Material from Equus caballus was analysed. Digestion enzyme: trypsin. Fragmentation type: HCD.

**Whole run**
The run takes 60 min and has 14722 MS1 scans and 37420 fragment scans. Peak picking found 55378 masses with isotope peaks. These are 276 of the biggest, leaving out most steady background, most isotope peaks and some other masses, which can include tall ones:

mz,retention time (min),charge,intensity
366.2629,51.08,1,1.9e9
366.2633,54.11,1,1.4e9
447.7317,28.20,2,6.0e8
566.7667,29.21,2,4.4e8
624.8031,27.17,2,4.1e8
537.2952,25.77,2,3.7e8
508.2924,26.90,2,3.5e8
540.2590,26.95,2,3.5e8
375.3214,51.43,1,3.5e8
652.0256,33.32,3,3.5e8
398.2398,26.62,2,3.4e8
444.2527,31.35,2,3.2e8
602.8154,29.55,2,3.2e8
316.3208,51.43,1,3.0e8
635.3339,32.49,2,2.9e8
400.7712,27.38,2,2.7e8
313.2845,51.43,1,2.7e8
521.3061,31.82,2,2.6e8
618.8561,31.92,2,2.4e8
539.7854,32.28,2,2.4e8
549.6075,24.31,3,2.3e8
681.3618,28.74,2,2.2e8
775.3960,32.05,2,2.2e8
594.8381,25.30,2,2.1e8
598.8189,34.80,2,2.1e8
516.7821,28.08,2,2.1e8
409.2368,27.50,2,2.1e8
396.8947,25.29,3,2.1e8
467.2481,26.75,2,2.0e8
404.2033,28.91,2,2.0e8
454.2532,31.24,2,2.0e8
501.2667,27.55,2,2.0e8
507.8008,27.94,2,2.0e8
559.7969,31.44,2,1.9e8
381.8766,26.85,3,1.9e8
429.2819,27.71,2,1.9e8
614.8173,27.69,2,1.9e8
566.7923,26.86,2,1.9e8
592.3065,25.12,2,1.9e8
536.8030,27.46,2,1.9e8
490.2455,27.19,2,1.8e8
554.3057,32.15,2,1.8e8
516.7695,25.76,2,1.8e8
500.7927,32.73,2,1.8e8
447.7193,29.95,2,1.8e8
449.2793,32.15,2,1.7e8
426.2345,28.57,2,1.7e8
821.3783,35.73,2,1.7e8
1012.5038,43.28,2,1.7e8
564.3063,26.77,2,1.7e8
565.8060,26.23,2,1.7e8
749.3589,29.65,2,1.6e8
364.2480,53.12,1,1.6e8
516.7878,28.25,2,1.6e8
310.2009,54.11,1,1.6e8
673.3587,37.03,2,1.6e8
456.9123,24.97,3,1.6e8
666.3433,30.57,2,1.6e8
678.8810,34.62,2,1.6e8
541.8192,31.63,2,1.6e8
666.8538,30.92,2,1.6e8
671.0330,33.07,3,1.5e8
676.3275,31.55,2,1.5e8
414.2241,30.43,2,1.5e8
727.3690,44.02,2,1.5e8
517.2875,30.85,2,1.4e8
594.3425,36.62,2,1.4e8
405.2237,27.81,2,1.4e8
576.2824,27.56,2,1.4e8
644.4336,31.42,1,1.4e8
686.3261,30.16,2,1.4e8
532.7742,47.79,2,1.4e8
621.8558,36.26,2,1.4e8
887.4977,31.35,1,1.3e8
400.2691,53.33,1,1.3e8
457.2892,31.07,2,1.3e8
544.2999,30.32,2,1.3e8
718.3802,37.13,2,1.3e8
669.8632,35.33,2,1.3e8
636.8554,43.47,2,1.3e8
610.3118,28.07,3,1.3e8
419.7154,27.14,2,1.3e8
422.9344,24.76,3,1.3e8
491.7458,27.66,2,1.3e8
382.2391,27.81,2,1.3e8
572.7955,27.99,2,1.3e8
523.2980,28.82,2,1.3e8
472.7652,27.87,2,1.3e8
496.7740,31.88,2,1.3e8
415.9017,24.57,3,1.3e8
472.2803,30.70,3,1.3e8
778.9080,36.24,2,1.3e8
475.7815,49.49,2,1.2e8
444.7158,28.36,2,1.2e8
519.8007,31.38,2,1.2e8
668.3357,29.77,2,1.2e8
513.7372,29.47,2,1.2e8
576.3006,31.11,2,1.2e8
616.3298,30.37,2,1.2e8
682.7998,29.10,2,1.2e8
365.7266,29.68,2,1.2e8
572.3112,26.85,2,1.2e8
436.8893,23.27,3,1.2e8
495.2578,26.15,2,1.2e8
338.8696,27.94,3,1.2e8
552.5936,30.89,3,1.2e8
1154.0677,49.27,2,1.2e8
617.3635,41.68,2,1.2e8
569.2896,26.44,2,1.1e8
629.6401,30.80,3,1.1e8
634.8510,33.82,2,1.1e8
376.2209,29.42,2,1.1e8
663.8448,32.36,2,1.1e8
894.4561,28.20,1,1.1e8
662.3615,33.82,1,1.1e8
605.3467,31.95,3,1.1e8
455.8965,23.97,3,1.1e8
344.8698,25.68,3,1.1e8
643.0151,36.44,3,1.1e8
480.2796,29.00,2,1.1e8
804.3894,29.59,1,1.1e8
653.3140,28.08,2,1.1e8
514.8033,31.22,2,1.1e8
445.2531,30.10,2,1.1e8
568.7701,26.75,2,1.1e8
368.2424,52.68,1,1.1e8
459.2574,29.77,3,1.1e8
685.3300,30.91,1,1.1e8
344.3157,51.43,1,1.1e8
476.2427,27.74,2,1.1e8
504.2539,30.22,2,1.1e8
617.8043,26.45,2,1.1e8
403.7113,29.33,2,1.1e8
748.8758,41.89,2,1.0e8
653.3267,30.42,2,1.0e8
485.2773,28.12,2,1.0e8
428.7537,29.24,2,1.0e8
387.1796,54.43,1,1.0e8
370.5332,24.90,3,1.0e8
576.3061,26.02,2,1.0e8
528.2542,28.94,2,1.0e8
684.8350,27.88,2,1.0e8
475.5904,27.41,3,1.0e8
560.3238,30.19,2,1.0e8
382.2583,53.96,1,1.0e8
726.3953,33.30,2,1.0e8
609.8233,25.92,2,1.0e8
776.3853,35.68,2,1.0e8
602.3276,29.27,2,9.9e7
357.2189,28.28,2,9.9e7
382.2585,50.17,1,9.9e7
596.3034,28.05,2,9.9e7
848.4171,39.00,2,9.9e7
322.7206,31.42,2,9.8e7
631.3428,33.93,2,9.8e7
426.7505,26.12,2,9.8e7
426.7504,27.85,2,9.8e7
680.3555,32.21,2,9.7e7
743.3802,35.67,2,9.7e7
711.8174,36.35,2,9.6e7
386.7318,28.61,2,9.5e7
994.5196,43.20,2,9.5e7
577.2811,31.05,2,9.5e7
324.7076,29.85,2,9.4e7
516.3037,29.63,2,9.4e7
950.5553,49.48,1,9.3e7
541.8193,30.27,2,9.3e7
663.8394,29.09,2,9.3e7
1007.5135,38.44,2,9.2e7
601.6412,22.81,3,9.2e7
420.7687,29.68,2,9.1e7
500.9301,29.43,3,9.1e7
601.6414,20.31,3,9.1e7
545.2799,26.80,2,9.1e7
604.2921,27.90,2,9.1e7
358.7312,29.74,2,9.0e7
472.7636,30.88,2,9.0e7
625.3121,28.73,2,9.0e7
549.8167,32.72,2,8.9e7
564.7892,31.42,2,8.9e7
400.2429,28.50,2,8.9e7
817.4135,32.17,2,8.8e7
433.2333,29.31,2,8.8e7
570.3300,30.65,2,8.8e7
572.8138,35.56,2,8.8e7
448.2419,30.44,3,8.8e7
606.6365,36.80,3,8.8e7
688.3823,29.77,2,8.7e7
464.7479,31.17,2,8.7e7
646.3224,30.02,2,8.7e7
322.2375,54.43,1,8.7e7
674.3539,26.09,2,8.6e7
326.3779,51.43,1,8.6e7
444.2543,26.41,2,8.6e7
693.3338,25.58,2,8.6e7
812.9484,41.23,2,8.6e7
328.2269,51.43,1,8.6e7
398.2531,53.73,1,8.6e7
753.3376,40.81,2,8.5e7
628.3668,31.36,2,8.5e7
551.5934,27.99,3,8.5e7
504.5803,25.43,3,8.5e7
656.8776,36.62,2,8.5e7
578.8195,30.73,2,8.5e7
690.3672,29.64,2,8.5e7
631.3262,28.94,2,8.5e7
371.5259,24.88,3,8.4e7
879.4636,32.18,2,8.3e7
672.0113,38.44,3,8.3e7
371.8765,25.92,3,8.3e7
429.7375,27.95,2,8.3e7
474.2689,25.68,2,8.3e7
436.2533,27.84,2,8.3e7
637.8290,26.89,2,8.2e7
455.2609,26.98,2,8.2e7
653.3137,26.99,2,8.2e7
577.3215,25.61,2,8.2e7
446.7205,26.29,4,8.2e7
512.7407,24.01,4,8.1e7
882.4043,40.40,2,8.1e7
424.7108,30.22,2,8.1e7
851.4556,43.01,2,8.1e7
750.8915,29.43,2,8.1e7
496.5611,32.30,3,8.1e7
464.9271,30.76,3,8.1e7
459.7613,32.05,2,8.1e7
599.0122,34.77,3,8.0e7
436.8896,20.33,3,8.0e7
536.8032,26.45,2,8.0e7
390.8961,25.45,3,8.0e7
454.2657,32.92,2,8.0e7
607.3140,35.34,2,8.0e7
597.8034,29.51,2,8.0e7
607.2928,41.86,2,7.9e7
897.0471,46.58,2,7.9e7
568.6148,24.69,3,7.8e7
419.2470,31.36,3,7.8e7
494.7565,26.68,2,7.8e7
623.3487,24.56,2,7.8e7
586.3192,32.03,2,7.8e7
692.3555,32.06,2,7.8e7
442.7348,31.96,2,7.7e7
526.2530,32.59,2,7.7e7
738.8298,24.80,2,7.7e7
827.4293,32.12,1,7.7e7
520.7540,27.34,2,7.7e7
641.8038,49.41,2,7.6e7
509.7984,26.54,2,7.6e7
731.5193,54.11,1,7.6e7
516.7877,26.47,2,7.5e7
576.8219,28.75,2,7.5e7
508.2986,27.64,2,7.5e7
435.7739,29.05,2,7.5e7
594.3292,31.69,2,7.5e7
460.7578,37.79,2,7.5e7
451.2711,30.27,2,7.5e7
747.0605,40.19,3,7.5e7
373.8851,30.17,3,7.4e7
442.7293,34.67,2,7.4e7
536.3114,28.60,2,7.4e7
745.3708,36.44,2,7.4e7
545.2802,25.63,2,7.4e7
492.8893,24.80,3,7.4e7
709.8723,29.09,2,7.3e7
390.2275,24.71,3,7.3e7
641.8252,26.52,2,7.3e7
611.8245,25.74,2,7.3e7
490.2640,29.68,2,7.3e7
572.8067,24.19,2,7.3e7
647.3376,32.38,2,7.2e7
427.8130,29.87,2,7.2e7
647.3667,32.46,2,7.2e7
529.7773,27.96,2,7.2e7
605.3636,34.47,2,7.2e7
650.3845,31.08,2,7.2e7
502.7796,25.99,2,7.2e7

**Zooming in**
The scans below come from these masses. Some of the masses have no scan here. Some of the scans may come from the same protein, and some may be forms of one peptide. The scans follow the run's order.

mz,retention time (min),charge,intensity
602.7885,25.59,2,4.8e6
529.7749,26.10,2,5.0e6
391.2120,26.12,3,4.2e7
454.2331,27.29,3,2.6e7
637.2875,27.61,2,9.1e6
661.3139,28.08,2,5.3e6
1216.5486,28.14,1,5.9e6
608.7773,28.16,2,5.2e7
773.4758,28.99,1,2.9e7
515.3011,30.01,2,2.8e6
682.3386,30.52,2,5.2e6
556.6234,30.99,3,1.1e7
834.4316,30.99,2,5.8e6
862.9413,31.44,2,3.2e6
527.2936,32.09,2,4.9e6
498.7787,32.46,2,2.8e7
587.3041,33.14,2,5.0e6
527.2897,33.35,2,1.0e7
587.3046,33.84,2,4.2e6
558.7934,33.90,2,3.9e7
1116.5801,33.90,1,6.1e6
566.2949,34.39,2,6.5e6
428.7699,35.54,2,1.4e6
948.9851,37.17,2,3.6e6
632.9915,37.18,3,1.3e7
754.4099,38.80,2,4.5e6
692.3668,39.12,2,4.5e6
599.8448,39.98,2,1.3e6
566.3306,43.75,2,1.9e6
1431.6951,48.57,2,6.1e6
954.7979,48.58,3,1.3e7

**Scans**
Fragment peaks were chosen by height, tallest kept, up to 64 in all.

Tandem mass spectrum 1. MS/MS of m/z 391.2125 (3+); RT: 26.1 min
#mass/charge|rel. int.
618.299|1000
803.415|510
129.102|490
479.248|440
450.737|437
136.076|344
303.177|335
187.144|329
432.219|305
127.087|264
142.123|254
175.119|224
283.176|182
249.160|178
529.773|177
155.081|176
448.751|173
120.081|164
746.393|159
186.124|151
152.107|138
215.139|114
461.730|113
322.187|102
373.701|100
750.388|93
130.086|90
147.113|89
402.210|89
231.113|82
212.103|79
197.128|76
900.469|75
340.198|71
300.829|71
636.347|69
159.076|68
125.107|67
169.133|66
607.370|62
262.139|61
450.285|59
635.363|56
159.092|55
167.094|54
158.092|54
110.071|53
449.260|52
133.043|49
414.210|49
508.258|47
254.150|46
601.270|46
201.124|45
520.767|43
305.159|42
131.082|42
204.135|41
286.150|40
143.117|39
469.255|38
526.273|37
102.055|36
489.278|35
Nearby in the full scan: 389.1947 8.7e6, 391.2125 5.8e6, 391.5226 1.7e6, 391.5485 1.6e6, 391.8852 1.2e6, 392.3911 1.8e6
Match: LTGPGKWEGAR (prob. 99%)
Protein: Dimethylaniline monooxygenase [N-oxide-forming] (FMO1, A0A3Q2H2F7)
Assigned peaks: imm(E) 102.055, internal-GP-CO 127.087, internal-TG-CO 131.082, internal-GP 155.081, y1-NH3 158.092, internal-TG 159.076, imm(W) 159.092, y1 175.119, internal-GK 186.124, a2 187.144, b2-H2O 197.128, internal-GPG 212.103, b2 215.139, b3-H2O 254.150, internal-PGK 283.176, y3-NH3 286.150, y8³⁺ 300.829, y3 303.177, internal-GPGK 340.198, y6²⁺ 373.701, y7²⁺ 402.210, y4-H2O 414.210, y4 432.219, y8²⁺ 450.737, internal-PGKW 469.255, y9²⁺ 479.248, y10-H2O²⁺ 520.767, y10²⁺ 529.773, y5-NH3 601.270, y5 618.299, y6 746.393, y7 803.415, y8 900.469

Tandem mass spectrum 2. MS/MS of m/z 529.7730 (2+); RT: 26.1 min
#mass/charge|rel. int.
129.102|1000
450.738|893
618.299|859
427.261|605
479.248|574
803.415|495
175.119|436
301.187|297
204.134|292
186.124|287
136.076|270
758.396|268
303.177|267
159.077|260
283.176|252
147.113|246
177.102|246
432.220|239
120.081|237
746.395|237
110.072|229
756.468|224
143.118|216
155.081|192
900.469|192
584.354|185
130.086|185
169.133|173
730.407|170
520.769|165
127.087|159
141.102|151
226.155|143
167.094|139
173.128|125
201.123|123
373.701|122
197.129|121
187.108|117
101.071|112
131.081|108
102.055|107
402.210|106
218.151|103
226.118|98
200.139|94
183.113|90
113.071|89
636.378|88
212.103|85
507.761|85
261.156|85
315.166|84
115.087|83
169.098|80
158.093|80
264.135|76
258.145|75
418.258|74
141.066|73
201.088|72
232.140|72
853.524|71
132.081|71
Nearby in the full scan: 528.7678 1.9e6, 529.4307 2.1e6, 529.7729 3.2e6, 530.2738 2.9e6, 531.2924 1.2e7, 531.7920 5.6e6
Relative to scan 1, the neutral mass is about 113.08 Da lighter. The two peak together, so the shorter may have broken off the longer in the ion source. Shared peaks include that scan's y5, y6, y6²⁺, y7, y7²⁺, y8, y8²⁺ and y9²⁺.
Match: TGPGKWEGAR (prob. 99%)
Protein: Dimethylaniline monooxygenase [N-oxide-forming] (FMO1, A0A3Q2H2F7)
Assigned peaks: imm(E) 102.055, a2 131.081, b2-H2O 141.066, y1-NH3 158.093, b2 159.077, y1 175.119, internal-GPG 212.103, internal-PGK 283.176, y3 303.177, y6²⁺ 373.701, y7²⁺ 402.210, y4 432.220, y8²⁺ 450.738, y9²⁺ 479.248, parent-H2O²⁺ 520.769, y5 618.299, y6 746.395, y7 803.415, y8 900.469

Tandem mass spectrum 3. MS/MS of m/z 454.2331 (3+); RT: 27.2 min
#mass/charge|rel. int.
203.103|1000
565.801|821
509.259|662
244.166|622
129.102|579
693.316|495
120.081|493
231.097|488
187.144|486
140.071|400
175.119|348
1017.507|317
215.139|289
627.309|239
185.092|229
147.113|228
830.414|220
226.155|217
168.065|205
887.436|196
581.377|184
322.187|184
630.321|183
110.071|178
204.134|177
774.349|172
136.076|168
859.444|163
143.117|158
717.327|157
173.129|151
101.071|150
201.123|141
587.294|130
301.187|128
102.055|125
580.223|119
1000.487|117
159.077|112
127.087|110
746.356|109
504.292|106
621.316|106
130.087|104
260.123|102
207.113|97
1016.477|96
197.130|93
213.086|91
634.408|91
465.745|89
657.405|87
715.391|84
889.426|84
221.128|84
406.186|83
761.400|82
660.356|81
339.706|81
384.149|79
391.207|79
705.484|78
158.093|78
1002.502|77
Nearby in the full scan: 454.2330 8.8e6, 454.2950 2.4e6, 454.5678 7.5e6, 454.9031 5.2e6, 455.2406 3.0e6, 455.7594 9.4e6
Match: TEISFRPND[+57.0215]PK (prob. 65%); alternatively none of these (prob. 35%)
Protein: Sodium/potassium-transporting ATPase subunit beta (ATP1B1, F6PN44), if the peptide is right
Assigned peaks: imm(E) 102.055, imm(F) 120.081, y1-H2O 129.102, y1-NH3 130.087, y1 147.113, internal-IS-CO 173.129, internal-IS 201.123, a2 203.103, b2-H2O 213.086, y2-H2O 226.155, b2 231.097, y2 244.166, internal-PND[+57.0215] 384.149, internal-SFR 391.207, y7²⁺ 465.745, internal-ISFR 504.292, y8²⁺ 509.259, y9²⁺ 565.801, y10-H2O²⁺ 621.316, y5 627.309, y10²⁺ 630.321, y8-NH3 1000.487, y8 1017.507

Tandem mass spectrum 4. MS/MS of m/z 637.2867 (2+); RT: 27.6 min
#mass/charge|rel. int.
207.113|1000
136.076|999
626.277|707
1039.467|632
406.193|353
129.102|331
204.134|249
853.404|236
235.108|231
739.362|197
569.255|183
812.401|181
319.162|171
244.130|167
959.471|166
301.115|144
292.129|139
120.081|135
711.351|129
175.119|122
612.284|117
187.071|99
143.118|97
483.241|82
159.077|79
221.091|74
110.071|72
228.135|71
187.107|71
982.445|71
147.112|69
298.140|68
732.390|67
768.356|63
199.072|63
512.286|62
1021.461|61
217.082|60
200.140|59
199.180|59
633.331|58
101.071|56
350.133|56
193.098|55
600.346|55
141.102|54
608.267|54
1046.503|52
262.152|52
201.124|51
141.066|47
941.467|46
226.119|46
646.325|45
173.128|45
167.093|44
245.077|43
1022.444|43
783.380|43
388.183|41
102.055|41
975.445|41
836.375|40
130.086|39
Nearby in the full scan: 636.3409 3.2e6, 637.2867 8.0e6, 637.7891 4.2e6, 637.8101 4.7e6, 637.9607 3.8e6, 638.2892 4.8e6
Match: AYGENIGYSD[+57.0215]K (prob. 70%); alternatively none of these (prob. 30%)
Protein: Sodium/potassium-transporting ATPase subunit beta (ATP1B1, F6PN44), if the peptide is right
Assigned peaks: imm(E) 102.055, y1-H2O 129.102, y1-NH3 130.086, imm(Y) 136.076, y1 147.112, internal-GE-CO 159.077, internal-GE 187.071, internal-YG-CO 193.098, internal-NI-CO 200.140, a2 207.113, internal-YG 221.091, internal-NI 228.135, b2 235.108, b3 292.129, internal-GEN 301.115, y2 319.162, internal-YGE 350.133, y3-H2O 388.183, y3 406.193, y4 569.255, y5-H2O 608.267, y5 626.277, y6 739.362, y7-NH3 836.375, y7 853.404, y8 982.445, y9-H2O 1021.461, y9-NH3 1022.444, y9 1039.467

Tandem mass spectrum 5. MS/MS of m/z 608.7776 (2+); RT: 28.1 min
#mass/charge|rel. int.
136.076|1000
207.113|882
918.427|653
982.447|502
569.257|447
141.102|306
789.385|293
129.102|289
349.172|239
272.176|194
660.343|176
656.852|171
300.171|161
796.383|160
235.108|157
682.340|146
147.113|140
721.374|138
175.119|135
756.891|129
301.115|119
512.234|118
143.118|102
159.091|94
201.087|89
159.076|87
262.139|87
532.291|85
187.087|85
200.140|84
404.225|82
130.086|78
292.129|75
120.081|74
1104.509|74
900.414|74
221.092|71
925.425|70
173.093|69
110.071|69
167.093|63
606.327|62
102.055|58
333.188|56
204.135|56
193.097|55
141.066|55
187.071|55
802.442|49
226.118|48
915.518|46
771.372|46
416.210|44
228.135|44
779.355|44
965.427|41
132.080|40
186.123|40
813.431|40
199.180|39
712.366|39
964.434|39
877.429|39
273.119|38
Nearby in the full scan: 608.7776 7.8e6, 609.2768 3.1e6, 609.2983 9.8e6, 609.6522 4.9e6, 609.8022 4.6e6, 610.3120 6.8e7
Match: AYGENIGYSDK (prob. 99%)
Protein: Sodium/potassium-transporting ATPase subunit beta (ATP1B1, F6PN44)
Assigned peaks: imm(E) 102.055, y1-H2O 129.102, y1-NH3 130.086, imm(Y) 136.076, y1 147.113, internal-GE-CO 159.076, internal-GE 187.071, internal-YG-CO 193.097, internal-NI-CO 200.140, a2 207.113, internal-YG 221.092, internal-NI 228.135, b2 235.108, y2 262.139, b3 292.129, internal-GEN 301.115, y3 349.172, y4 512.234, y5 569.257, y6 682.340, y7-NH3 779.355, y7 796.383, y8 925.425, y9-H2O 964.434, y9-NH3 965.427, y9 982.447
Probably co-isolated: LWEEQQAASR (2+), giving y1 175.119, b2 300.171, y3 333.188, y4 404.225, y6 660.343, y7 789.385, y8 918.427, y9 1104.509

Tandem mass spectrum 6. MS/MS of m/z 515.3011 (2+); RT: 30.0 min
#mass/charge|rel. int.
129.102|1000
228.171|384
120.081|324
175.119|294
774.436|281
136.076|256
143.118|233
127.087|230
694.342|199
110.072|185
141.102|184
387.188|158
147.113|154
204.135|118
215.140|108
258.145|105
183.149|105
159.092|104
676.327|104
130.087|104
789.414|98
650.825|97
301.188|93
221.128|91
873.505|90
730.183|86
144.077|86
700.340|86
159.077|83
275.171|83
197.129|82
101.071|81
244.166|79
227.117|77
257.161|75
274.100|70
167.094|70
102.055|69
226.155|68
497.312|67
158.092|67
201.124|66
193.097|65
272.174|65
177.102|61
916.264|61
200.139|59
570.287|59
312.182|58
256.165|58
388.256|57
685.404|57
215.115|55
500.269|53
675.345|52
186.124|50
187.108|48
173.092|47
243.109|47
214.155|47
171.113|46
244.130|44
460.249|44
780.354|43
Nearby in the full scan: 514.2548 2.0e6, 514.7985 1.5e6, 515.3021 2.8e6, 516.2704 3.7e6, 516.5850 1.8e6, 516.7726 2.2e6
Match: [+57.0215]-VVGSELIQK (prob. 85%); alternatively none of these (prob. 15%)
Protein: 26S proteasome regulatory subunit 4 (PSMC1, A0A9L0R502)
Assigned peaks: imm(Q) 101.071, imm(E) 102.055, a1 129.102, y1-NH3 130.087, y1 147.113, a2 228.171, internal-VGS 244.130, b2 256.165, y2-H2O 257.161, y2-NH3 258.145, y2 275.171, internal-GSEL 387.188, y3 388.256, y7 774.436, y8 873.505

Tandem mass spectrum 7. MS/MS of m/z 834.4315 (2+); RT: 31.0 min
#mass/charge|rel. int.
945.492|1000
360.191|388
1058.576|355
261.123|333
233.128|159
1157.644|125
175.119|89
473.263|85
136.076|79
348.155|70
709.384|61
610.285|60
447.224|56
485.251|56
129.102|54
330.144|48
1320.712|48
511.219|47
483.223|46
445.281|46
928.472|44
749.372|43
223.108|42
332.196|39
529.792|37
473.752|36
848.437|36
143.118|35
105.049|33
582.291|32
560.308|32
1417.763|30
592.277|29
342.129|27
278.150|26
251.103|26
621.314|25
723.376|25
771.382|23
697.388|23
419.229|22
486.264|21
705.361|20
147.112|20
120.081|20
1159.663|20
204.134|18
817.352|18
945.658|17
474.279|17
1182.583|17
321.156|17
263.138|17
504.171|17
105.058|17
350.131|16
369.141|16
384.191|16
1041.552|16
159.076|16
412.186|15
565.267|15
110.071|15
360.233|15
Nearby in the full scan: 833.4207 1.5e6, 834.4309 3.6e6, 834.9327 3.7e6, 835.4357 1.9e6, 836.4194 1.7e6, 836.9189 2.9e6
Match: YSPYVLPVQC[+57.0215]TGKR (prob. 99%)
Protein: Sodium/potassium-transporting ATPase subunit beta (ATP1B1, F6PN44)
Assigned peaks: imm(Y) 136.076, internal-TG 159.076, y1 175.119, a2 223.108, internal-PY-CO 233.128, b2 251.103, internal-PY 261.123, internal-YV 263.138, b3-H2O 330.144, b3 348.155, internal-PYV 360.191, y3 360.233, internal-SPYV 447.224, a4 483.223, b4 511.219, y9²⁺ 529.792, a5 582.291, b5-H2O 592.277, b5 610.285, y5 621.314, b6-H2O 705.361, y12²⁺ 709.384, b6 723.376, y6 749.372, y7 848.437, y8-NH3 928.472, y8 945.492, y9-NH3 1041.552, y9 1058.576, y10 1157.644, y11 1320.712, y12 1417.763

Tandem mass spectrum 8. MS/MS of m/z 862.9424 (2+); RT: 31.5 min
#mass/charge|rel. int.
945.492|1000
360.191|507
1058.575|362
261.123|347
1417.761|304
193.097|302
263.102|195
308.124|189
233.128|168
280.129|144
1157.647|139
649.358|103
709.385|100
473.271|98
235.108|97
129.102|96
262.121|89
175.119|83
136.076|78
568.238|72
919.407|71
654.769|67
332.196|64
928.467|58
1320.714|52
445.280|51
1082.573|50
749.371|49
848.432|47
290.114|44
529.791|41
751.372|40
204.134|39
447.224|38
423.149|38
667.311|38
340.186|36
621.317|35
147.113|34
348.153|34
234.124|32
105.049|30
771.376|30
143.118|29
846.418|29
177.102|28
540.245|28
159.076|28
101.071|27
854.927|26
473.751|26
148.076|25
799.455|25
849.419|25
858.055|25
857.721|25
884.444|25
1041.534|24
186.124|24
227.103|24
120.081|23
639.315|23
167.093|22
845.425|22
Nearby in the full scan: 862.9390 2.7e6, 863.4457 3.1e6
Against scan 7, the neutral mass is about 57.02 Da heavier. Recurring here: that scan's y7, y8, y9, y9²⁺, y10, y11, y12 and y12²⁺. Shifted by that mass: scan 7's b2 to 308.124, b4 to 568.238, b5 to 667.311.
Match: [+57.0215]-YSPYVLPVQC[+57.0215]TGKR (prob. 70%); alternatively none of these (prob. 30%)
Protein: Sodium/potassium-transporting ATPase subunit beta (ATP1B1, F6PN44), if the peptide is right
Assigned peaks: imm(Q) 101.071, imm(Y) 136.076, internal-TG 159.076, y1 175.119, internal-GK 186.124, a1 193.097, internal-PY-CO 233.128, internal-PY 261.123, a2 280.129, b2-H2O 290.114, b2 308.124, internal-SPY 348.153, internal-PYV 360.191, internal-SPYV 447.224, y9²⁺ 529.791, a4 540.245, b4 568.238, y5 621.317, a5 639.315, b5 667.311, y12²⁺ 709.385, y6 749.371, y7 848.432, y8-NH3 928.467, y8 945.492, y9 1058.575, y10 1157.647, y11 1320.714, y12 1417.761

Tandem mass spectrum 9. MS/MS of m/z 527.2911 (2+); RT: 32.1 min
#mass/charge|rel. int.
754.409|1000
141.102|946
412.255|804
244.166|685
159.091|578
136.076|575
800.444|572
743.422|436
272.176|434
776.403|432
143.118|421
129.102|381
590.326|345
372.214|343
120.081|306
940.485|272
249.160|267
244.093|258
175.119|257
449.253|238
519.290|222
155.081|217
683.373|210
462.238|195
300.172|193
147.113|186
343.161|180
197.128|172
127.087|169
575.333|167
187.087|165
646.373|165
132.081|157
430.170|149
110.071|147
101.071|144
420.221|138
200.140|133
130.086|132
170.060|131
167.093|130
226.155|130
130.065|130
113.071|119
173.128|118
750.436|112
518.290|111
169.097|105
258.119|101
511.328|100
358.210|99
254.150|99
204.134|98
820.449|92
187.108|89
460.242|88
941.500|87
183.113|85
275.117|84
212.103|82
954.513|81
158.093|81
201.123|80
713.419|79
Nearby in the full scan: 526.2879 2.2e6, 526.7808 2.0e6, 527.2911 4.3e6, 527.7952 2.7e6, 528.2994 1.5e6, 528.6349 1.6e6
Match: IWAD[+57.0215]VPAPK (prob. 90%)
Protein: Alpha-aminoadipic semialdehyde dehydrogenase (ALDH7A1, A0A9L0R3Y5)
Assigned peaks: y1-H2O 129.102, y1-NH3 130.086, y1 147.113, imm(W) 159.091, y2-H2O 226.155, y2 244.166, a2 272.176, b2 300.172, internal-AD[+57.0215]V 343.161, y4 412.255, internal-WAD[+57.0215] 430.170, y8-NH3²⁺ 462.238, y5 511.328, parent-H2O²⁺ 518.290, y6 683.373, y7 754.409, y8 940.485

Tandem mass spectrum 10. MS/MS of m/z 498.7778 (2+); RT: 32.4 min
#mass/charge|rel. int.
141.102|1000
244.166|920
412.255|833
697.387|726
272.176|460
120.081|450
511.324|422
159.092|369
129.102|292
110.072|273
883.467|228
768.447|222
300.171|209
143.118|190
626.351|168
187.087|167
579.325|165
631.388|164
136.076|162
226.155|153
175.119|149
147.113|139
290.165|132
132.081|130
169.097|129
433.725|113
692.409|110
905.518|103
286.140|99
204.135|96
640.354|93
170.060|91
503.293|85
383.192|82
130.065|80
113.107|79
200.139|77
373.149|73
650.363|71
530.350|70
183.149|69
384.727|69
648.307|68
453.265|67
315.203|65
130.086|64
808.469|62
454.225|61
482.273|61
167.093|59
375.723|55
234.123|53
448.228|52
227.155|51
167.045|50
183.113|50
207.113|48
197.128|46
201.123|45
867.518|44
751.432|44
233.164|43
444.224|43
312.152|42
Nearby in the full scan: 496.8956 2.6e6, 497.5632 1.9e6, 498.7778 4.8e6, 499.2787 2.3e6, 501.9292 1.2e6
Against scan 9, this peptide measures about 57.03 Da lighter. The peaks in common include scan 9's b2, y1, y2, y4 and y5. Moved by the same mass: that scan's y6 to 626.351, y7 to 697.387, y8 to 883.467.
Match: IWADVPAPK (prob. 99%)
Protein: Alpha-aminoadipic semialdehyde dehydrogenase (ALDH7A1, A0A9L0R3Y5)
Assigned peaks: y1-H2O 129.102, y1-NH3 130.086, internal-PA-CO 141.102, y1 147.113, imm(W) 159.092, internal-PA 169.097, internal-VP 197.128, y2-H2O 226.155, y2 244.166, a2 272.176, internal-ADV 286.140, b2 300.171, y3 315.203, internal-WAD 373.149, internal-ADVP 383.192, y4 412.255, y8-NH3²⁺ 433.725, y5 511.324, y6 626.351, y7 697.387, y8 883.467

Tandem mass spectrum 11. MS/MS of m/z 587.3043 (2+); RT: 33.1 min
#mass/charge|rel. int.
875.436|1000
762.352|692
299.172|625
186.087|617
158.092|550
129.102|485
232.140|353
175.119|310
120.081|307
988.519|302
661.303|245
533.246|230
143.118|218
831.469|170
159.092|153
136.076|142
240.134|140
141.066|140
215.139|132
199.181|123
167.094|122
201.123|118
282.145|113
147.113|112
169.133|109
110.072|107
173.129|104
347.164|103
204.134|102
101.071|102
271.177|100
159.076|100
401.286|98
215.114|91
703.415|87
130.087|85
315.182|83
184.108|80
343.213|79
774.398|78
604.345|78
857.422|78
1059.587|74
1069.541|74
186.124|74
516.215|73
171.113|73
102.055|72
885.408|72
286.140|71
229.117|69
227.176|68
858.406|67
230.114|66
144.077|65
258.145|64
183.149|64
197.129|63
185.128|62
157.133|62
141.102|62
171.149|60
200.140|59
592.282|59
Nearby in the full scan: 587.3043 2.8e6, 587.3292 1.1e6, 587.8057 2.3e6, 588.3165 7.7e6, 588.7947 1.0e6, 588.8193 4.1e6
Match: NAILTQWD[+57.0215]R (prob. 65%); alternatively none of these (prob. 35%)
Protein: Dimethylaniline monooxygenase [N-oxide-forming] (FMO1, A0A3Q2H2F7), if the peptide is right
Assigned peaks: imm(Q) 101.071, internal-AI-CO 157.133, a2 158.092, imm(W) 159.092, y1 175.119, internal-AI 185.128, b2 186.087, internal-LT-H2O 197.129, internal-IL-CO 199.181, internal-LT 215.139, internal-IL 227.176, internal-TQ 230.114, a3 271.177, b3-NH3 282.145, b3 299.172, y2 347.164, y3-NH3 516.215, y3 533.246, y4 661.303, y5 762.352, y6-H2O 857.422, y6-NH3 858.406, y6 875.436, y7 988.519

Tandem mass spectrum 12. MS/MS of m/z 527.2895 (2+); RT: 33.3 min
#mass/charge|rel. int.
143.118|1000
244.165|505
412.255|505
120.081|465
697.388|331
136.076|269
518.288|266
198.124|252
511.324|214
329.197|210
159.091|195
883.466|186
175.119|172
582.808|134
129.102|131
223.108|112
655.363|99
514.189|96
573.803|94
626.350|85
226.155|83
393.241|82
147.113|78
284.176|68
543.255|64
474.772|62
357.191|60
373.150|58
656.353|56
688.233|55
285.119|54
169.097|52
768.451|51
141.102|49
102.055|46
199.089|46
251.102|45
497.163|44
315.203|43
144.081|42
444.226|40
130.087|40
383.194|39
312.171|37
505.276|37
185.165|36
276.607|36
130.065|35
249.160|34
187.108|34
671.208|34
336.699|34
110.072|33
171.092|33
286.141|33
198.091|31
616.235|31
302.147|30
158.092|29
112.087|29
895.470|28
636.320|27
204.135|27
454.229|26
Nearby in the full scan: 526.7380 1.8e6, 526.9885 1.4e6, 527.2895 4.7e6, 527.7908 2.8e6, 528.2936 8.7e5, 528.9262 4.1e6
The same precursor as scan 9. A modification may sit on another residue here, which would move the fragments between the two sites. The peaks in common include scan 9's y1, y2, y4 and y5.
Match: [+57.0215]-IWADVPAPK (prob. 90%)
Protein: Alpha-aminoadipic semialdehyde dehydrogenase (ALDH7A1, A0A9L0R3Y5)
Assigned peaks: y1-H2O 129.102, y1-NH3 130.087, internal-PA-CO 141.102, a1 143.118, y1 147.113, imm(W) 159.091, internal-PA 169.097, y2-H2O 226.155, y2 244.165, internal-ADV 286.141, y3 315.203, a2 329.197, b2 357.191, internal-WAD 373.150, internal-ADVP 383.194, y4 412.255, y5 511.324, parent-H2O²⁺ 518.288, b4 543.255, y6 626.350, y7 697.388, y8 883.466

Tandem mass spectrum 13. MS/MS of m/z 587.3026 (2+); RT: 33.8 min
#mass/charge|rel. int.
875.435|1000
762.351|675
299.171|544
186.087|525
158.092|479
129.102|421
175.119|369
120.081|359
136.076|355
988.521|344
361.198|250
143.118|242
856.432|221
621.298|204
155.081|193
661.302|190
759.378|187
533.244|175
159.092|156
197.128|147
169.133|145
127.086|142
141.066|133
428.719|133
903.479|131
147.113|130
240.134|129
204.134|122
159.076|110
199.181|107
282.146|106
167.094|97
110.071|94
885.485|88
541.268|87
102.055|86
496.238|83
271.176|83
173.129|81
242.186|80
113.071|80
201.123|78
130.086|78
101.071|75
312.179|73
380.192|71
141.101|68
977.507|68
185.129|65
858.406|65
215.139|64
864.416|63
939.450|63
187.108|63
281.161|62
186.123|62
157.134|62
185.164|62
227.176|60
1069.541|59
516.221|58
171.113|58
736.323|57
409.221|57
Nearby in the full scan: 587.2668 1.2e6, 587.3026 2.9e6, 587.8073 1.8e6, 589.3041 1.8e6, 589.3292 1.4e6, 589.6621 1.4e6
Match: NAILTQWD[+57.0215]R (prob. 75%); alternatively none of these (prob. 25%)
Protein: Dimethylaniline monooxygenase [N-oxide-forming] (FMO1, A0A3Q2H2F7), if the peptide is right
Assigned peaks: imm(Q) 101.071, internal-AI-CO 157.134, a2 158.092, imm(W) 159.092, y1 175.119, internal-AI 185.129, b2 186.087, internal-LT-H2O 197.128, internal-IL-CO 199.181, internal-LT 215.139, internal-IL 227.176, a3 271.176, b3-H2O 281.161, b3-NH3 282.146, b3 299.171, y3-NH3 516.221, y3 533.244, y4 661.302, y5 762.351, y6-NH3 858.406, y6 875.435, y7 988.521

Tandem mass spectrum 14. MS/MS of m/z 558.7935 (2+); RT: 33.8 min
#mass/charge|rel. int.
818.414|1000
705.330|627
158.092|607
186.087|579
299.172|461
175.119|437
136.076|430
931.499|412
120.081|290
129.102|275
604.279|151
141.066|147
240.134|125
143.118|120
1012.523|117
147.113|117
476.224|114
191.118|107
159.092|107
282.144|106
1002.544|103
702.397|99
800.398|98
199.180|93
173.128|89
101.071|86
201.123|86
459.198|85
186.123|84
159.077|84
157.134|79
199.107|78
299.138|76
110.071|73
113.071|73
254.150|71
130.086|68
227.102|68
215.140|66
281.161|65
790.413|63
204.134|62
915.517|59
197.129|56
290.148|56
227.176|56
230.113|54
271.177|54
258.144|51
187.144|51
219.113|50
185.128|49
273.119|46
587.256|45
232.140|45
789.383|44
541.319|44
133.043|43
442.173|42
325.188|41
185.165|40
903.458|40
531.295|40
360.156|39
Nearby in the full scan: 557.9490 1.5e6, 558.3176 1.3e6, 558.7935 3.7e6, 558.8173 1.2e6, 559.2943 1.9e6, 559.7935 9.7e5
Match: NAILTQWDR (prob. 99%)
Protein: Dimethylaniline monooxygenase [N-oxide-forming] (FMO1, A0A3Q2H2F7)
Assigned peaks: imm(Q) 101.071, internal-AI-CO 157.134, a2 158.092, imm(W) 159.092, y1 175.119, internal-AI 185.128, b2 186.087, internal-LT-CO 187.144, internal-LT-H2O 197.129, internal-IL-CO 199.180, internal-LT 215.140, internal-IL 227.176, internal-TQ 230.113, a3 271.177, y2-NH3 273.119, b3-H2O 281.161, b3-NH3 282.144, y2 290.148, b3 299.172, y3-NH3 459.198, y3 476.224, y4-NH3 587.256, y4 604.279, y5 705.330, y6-H2O 800.398, y6 818.414, y7 931.499, y8 1002.544

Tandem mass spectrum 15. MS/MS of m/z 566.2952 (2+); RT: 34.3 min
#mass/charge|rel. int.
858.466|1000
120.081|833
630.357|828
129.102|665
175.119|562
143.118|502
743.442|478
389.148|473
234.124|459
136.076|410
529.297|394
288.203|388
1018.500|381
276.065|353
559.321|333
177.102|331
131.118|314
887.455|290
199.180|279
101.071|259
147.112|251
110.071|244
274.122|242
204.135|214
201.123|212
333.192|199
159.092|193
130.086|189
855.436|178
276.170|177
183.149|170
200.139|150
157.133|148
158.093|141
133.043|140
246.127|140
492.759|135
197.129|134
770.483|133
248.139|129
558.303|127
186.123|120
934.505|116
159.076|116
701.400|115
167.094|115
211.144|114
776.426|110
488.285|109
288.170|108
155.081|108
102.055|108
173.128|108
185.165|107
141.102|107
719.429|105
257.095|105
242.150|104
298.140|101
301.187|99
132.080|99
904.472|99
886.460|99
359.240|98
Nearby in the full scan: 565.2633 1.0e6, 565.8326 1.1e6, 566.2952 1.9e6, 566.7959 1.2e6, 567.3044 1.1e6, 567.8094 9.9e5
Match: IC[+57.0215]DIAAELAR (prob. 99%)
Protein: Importin 5 (IPO5, F7C5S4)
Assigned peaks: imm(E) 102.055, imm(C(cam)) 133.043, y1-NH3 158.093, y1 175.119, a2 246.127, b2 274.122, y3 359.240, b3 389.148, y4 488.285, y5 559.321, y6 630.357, y7 743.442, y8 858.466, y9 1018.500

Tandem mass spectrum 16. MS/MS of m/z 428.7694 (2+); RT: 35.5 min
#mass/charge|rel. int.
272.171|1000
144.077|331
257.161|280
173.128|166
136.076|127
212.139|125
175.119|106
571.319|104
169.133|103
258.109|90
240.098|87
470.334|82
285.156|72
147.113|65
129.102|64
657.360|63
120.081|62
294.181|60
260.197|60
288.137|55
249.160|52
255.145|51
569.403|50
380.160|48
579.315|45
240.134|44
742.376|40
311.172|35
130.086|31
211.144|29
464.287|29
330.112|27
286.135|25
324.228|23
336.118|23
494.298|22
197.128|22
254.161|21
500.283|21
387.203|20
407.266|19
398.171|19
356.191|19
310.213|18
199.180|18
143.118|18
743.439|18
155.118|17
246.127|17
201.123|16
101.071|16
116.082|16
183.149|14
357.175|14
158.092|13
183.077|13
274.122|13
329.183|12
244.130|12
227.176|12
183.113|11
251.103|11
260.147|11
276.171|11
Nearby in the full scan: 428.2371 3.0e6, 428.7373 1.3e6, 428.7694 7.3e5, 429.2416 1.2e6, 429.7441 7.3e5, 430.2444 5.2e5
Match: [+43.0058]-LMVPLLK (prob. 35%); alternatively none of these (prob. 65%)
Protein: Importin 5 (IPO5, F7C5S4), if the peptide is right
Assigned peaks: a1 129.102, y1-NH3 130.086, y1 147.113, y2 260.197, b2 288.137, b3 387.203, y4 470.334, y5 569.403

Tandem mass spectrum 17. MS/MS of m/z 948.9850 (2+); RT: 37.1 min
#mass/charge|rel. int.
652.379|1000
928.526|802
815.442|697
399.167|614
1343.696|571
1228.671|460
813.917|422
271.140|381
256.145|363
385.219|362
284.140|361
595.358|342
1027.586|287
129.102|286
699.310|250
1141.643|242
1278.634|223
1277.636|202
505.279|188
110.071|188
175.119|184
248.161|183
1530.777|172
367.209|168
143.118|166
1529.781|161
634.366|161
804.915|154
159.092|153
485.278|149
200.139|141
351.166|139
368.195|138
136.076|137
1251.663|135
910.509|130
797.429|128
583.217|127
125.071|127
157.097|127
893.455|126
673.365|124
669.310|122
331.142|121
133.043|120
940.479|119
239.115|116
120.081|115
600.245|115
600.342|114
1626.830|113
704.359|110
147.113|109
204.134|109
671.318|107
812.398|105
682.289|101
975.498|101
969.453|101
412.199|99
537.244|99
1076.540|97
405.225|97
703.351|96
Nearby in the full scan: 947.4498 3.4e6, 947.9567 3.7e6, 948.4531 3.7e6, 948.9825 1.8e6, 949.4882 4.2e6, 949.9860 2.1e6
Match: VGNPWDSNVLYGPLHTK (prob. 99%)
Protein: Alpha-aminoadipic semialdehyde dehydrogenase (ALDH7A1, A0A9L0R3Y5)
Assigned peaks: imm(H) 110.071, a2 129.102, imm(Y) 136.076, y1 147.113, b2 157.097, imm(W) 159.092, internal-HT 239.115, y2 248.161, internal-PW-CO 256.145, b3 271.140, internal-PW 284.140, b4-NH3 351.166, y3-H2O 367.209, b4 368.195, y3 385.219, internal-PWD 399.167, internal-GPLH 405.225, b5-NH3 537.244, y5 595.358, internal-PWDSN 600.245, y6-H2O 634.366, y6 652.379, internal-PWDSNV 699.310, y7-H2O 797.429, y14-H2O²⁺ 804.915, y14²⁺ 813.917, y7 815.442, y8-H2O 910.509, y8 928.526, parent-NH3²⁺ 940.479, y9 1027.586, y10 1141.643, y11 1228.671, y12 1343.696, y13 1529.781, y13+i 1530.777, y14 1626.830

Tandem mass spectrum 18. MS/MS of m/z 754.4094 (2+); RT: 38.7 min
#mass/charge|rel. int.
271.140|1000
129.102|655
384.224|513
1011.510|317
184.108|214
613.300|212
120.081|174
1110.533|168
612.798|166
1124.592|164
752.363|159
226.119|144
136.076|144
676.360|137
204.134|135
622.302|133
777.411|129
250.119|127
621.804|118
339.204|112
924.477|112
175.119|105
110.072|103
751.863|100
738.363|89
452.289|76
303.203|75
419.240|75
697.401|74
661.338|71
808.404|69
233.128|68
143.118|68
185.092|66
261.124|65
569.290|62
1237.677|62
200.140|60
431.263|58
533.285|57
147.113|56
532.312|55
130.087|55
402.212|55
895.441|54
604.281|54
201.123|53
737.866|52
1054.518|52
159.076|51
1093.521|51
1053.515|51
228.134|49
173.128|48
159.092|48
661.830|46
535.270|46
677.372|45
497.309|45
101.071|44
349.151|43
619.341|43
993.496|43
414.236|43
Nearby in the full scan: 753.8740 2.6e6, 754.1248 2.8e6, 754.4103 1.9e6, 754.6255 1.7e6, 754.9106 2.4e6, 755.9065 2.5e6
Match: [+57.0215]-VNLLSFTGSTQVGK (prob. 75%); alternatively none of these (prob. 25%)
Protein: Alpha-aminoadipic semialdehyde dehydrogenase (ALDH7A1, A0A9L0R3Y5), if the peptide is right
Assigned peaks: imm(Q) 101.071, imm(F) 120.081, a1 129.102, y1-NH3 130.087, y1 147.113, internal-TG 159.076, internal-LS-CO 173.128, internal-NL-CO 200.140, internal-LS 201.123, y2 204.134, internal-NL 228.134, b2 271.140, y3 303.203, b3 384.224, y4-NH3 414.236, y4 431.263, b4 497.309, y5 532.312, y6 619.341, y7 676.360, y8 777.411, y9 924.477, y10-H2O 993.496, y10 1011.510, y11 1124.592, y12 1237.677

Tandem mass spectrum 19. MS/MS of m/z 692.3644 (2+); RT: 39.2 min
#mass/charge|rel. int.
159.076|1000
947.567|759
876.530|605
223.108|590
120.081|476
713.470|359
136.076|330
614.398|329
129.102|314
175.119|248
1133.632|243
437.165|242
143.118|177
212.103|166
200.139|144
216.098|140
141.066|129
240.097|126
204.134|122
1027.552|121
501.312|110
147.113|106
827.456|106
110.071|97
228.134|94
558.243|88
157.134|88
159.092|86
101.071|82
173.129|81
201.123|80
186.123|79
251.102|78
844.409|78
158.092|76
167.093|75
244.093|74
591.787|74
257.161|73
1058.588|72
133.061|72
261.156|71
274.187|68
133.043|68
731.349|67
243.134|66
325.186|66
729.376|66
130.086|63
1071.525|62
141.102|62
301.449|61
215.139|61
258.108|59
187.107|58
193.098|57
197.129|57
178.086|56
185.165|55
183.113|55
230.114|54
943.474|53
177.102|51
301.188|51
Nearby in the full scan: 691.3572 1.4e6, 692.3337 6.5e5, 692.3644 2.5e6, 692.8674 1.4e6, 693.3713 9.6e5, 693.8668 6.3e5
Match: SYE[+57.0215]AYVLNIVR (prob. 90%)
Protein: Sodium/potassium-transporting ATPase subunit beta (ATP1B1, F6PN44)
Assigned peaks: imm(Y) 136.076, y1-NH3 158.092, y1 175.119, internal-LN-CO 200.139, a2 223.108, internal-LN 228.134, internal-E[+57.0215]A-CO 230.114, internal-E[+57.0215]A-H2O 240.097, b2 251.102, y2-NH3 257.161, internal-E[+57.0215]A 258.108, y2 274.187, b3 437.165, y4 501.312, y5 614.398, y6 713.470, y7 876.530, y8 947.567, y9 1133.632

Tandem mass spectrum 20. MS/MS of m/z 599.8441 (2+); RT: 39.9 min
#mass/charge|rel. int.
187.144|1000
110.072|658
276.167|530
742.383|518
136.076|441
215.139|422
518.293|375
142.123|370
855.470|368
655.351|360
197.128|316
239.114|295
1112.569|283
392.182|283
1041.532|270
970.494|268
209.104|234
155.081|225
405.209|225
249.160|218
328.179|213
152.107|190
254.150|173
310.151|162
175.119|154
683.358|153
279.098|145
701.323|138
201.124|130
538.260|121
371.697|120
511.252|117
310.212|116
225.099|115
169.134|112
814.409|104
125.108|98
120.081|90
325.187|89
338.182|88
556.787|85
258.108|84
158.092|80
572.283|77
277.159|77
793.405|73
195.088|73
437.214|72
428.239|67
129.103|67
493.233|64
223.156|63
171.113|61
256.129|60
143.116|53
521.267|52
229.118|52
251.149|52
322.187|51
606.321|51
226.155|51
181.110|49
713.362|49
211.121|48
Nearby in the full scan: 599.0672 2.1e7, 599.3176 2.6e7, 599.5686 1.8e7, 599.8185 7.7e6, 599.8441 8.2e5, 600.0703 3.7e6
Match: unidentified
Seems to contain ions of: LTLYDIAHTPGVAADLSHIETR (4+), giving y1 175.119, b2 215.139, y2 276.167, y3 405.209, y4 518.293, y5 655.351, y6 742.383, y7 855.470, y8 970.494, y9 1041.532, y10 1112.569

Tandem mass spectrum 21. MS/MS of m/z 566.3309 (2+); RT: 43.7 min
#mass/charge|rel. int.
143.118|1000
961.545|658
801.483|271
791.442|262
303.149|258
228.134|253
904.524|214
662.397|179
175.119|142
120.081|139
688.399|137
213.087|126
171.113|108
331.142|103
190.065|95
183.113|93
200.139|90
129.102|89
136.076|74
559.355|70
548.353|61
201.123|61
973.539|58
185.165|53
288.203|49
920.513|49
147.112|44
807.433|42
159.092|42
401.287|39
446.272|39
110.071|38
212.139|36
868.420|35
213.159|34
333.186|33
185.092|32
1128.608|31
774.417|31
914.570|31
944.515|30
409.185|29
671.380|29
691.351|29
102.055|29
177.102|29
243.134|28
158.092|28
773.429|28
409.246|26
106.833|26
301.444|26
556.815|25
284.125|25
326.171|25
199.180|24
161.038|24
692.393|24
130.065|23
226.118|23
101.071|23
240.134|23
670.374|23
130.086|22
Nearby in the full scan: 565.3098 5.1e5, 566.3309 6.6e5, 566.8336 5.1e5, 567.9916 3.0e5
Match: [+57.0215]-IGLENFLLR (prob. 80%); alternatively none of these (prob. 20%)
Protein: Sorting nexin-4 (SNX4, F6Y397), if the peptide is right
Assigned peaks: imm(E) 102.055, imm(F) 120.081, a1 143.118, y1-NH3 158.092, b1 171.113, y1 175.119, a2 200.139, b2 228.134, internal-LE 243.134, y2 288.203, y3 401.287, y4 548.353, y5 662.397, y6-H2O 773.429, y6-NH3 774.417, y6 791.442, y7 904.524, y8-NH3 944.515, y8 961.545

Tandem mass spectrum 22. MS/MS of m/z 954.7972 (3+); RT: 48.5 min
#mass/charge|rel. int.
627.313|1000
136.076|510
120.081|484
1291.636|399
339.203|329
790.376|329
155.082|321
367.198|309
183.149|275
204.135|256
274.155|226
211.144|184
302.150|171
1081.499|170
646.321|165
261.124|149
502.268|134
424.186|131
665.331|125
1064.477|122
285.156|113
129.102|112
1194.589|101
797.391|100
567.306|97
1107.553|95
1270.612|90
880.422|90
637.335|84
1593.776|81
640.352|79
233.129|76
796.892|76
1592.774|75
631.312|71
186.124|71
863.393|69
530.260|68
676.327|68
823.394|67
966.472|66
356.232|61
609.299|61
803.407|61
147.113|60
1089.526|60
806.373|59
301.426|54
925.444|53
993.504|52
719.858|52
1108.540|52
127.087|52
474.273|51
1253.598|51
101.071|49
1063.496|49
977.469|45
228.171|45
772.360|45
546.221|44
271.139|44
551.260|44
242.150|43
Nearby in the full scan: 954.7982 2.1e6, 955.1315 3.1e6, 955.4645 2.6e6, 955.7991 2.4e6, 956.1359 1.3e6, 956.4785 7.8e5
Match: IGNVEYFGLGGYPGFPLQYYPYYGK (prob. 99%)
Protein: Sodium/potassium-transporting ATPase subunit beta (ATP1B1, F6PN44)
Assigned peaks: imm(Q) 101.071, imm(F) 120.081, internal-PG-CO 127.087, y1-H2O 129.102, imm(Y) 136.076, y1 147.113, internal-PG 155.082, internal-PL-CO 183.149, y2-H2O 186.124, y2 204.135, internal-PL 211.144, internal-YP-CO 233.129, internal-LQ 242.150, internal-YP 261.124, internal-GNV 271.139, b3 285.156, internal-PGF 302.150, internal-PLQ 339.203, y3 367.198, internal-YYP 424.186, internal-PLQY 502.268, y4 530.260, y5 627.313, y10²⁺ 646.321, internal-PLQYY 665.331, b6 676.327, y11²⁺ 719.858, y6 790.376, y13²⁺ 796.892, y13²⁺+i 797.391, b7-NH3 806.373, b7 823.394, b8-NH3 863.393, b8 880.422, b9 993.504, y8-NH3 1064.477, y8 1081.499, b11-H2O 1089.526, b11 1107.553, y9 1194.589, b12 1270.612, y10 1291.636, y13 1592.774, y13+i 1593.776

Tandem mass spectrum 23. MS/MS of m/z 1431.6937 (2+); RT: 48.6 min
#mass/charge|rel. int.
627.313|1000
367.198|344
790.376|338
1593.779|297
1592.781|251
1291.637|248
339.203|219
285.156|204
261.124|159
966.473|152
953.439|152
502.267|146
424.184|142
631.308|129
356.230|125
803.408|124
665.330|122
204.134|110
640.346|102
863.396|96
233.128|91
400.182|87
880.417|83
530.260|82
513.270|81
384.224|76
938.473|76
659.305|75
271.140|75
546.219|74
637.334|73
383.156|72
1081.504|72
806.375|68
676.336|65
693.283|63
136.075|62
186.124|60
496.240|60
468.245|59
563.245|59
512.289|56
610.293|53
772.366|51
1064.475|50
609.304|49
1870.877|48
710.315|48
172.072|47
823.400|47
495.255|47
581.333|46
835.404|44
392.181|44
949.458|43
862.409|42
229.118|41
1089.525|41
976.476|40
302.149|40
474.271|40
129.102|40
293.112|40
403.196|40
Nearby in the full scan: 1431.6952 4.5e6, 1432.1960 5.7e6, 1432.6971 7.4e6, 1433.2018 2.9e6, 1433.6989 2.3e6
The same neutral mass as scan 22, at another charge and at about the same time. Shared peaks include scan 22's y2, y3, y4, y5, y6, y8, y10 and y13.
Match: IGNVEYFGLGGYPGFPLQYYPYYGK (prob. 99%)
Protein: Sodium/potassium-transporting ATPase subunit beta (ATP1B1, F6PN44)
Assigned peaks: y1-H2O 129.102, imm(Y) 136.075, internal-GN 172.072, y2-H2O 186.124, y2 204.134, internal-VE 229.118, internal-YP-CO 233.128, internal-YP 261.124, internal-GNV 271.140, b3 285.156, internal-EY 293.112, internal-PGF 302.149, internal-PLQ 339.203, a4 356.230, y3 367.198, b4 384.224, internal-VEY 392.181, internal-GNVE 400.182, internal-YYP 424.184, b5-H2O 495.255, b5-NH3 496.240, internal-PLQY 502.267, internal-PGFPL 512.289, b5 513.270, y4 530.260, y5-NH3 610.293, y5 627.313, internal-PGFPLQ 640.346, b6-NH3 659.305, internal-PLQYY 665.330, b6 676.336, y6 790.376, b7-NH3 806.375, b7 823.400, b8-H2O 862.409, b8-NH3 863.396, b8 880.417, y7 953.439, b9-NH3 976.476, y8-NH3 1064.475, y8 1081.504, y10 1291.637, y13 1592.781, y13+i 1593.779

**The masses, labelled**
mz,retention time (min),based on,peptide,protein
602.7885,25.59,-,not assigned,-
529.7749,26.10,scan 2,TGPGKWEGAR,FMO1
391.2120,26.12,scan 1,LTGPGKWEGAR,FMO1
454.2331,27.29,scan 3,TEISFRPND[+57.0215]PK (uncertain),"ATP1B1, if the peptide is right"
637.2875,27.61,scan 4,AYGENIGYSD[+57.0215]K (uncertain),"ATP1B1, if the peptide is right"
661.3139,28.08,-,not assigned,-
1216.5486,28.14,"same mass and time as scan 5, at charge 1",AYGENIGYSDK,ATP1B1
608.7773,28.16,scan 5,AYGENIGYSDK,ATP1B1
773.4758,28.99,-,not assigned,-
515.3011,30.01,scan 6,[+57.0215]-VVGSELIQK,PSMC1
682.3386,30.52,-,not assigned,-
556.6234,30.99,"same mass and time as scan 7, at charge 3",YSPYVLPVQC[+57.0215]TGKR,ATP1B1
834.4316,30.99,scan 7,YSPYVLPVQC[+57.0215]TGKR,ATP1B1
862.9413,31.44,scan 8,[+57.0215]-YSPYVLPVQC[+57.0215]TGKR (uncertain),"ATP1B1, if the peptide is right"
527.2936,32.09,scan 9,IWAD[+57.0215]VPAPK,ALDH7A1
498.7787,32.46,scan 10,IWADVPAPK,ALDH7A1
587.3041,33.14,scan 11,NAILTQWD[+57.0215]R (uncertain),"FMO1, if the peptide is right"
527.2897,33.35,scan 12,[+57.0215]-IWADVPAPK,ALDH7A1
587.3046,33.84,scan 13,NAILTQWD[+57.0215]R (uncertain),"FMO1, if the peptide is right"
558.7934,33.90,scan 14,NAILTQWDR,FMO1
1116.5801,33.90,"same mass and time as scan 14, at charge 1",NAILTQWDR,FMO1
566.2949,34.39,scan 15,IC[+57.0215]DIAAELAR,IPO5
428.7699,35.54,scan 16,[+43.0058]-LMVPLLK (only a guess),"IPO5, if the peptide is right"
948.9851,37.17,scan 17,VGNPWDSNVLYGPLHTK,ALDH7A1
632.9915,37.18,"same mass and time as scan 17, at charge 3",VGNPWDSNVLYGPLHTK,ALDH7A1
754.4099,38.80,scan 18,[+57.0215]-VNLLSFTGSTQVGK (uncertain),"ALDH7A1, if the peptide is right"
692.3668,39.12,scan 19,SYE[+57.0215]AYVLNIVR,ATP1B1
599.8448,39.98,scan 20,not assigned,-
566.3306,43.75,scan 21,[+57.0215]-IGLENFLLR (uncertain),"SNX4, if the peptide is right"
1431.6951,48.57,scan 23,IGNVEYFGLGGYPGFPLQYYPYYGK,ATP1B1
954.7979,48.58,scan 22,IGNVEYFGLGGYPGFPLQYYPYYGK,ATP1B1

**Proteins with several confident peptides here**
- Scans 1, 2 and 14: 3 peptides of Dimethylaniline monooxygenase [N-oxide-forming] (FMO1, A0A3Q2H2F7). These scans cover residues 475-494 of its 531 residues. Scans 11 and 13 may belong here too.
- Scans 5, 7, 19, 22 and 23: 4 peptides of Sodium/potassium-transporting ATPase subunit beta (ATP1B1, F6PN44). These scans cover residues 97-107, 204-217, 224-248 and 278-288 of its 303 residues. Scans 3, 4 and 8 may belong here too.
- Scans 9, 10, 12 and 17: 2 peptides of Alpha-aminoadipic semialdehyde dehydrogenase (ALDH7A1, A0A9L0R3Y5). These scans cover residues 128-136 and 386-402 of its 566 residues. Scan 18 may belong here too.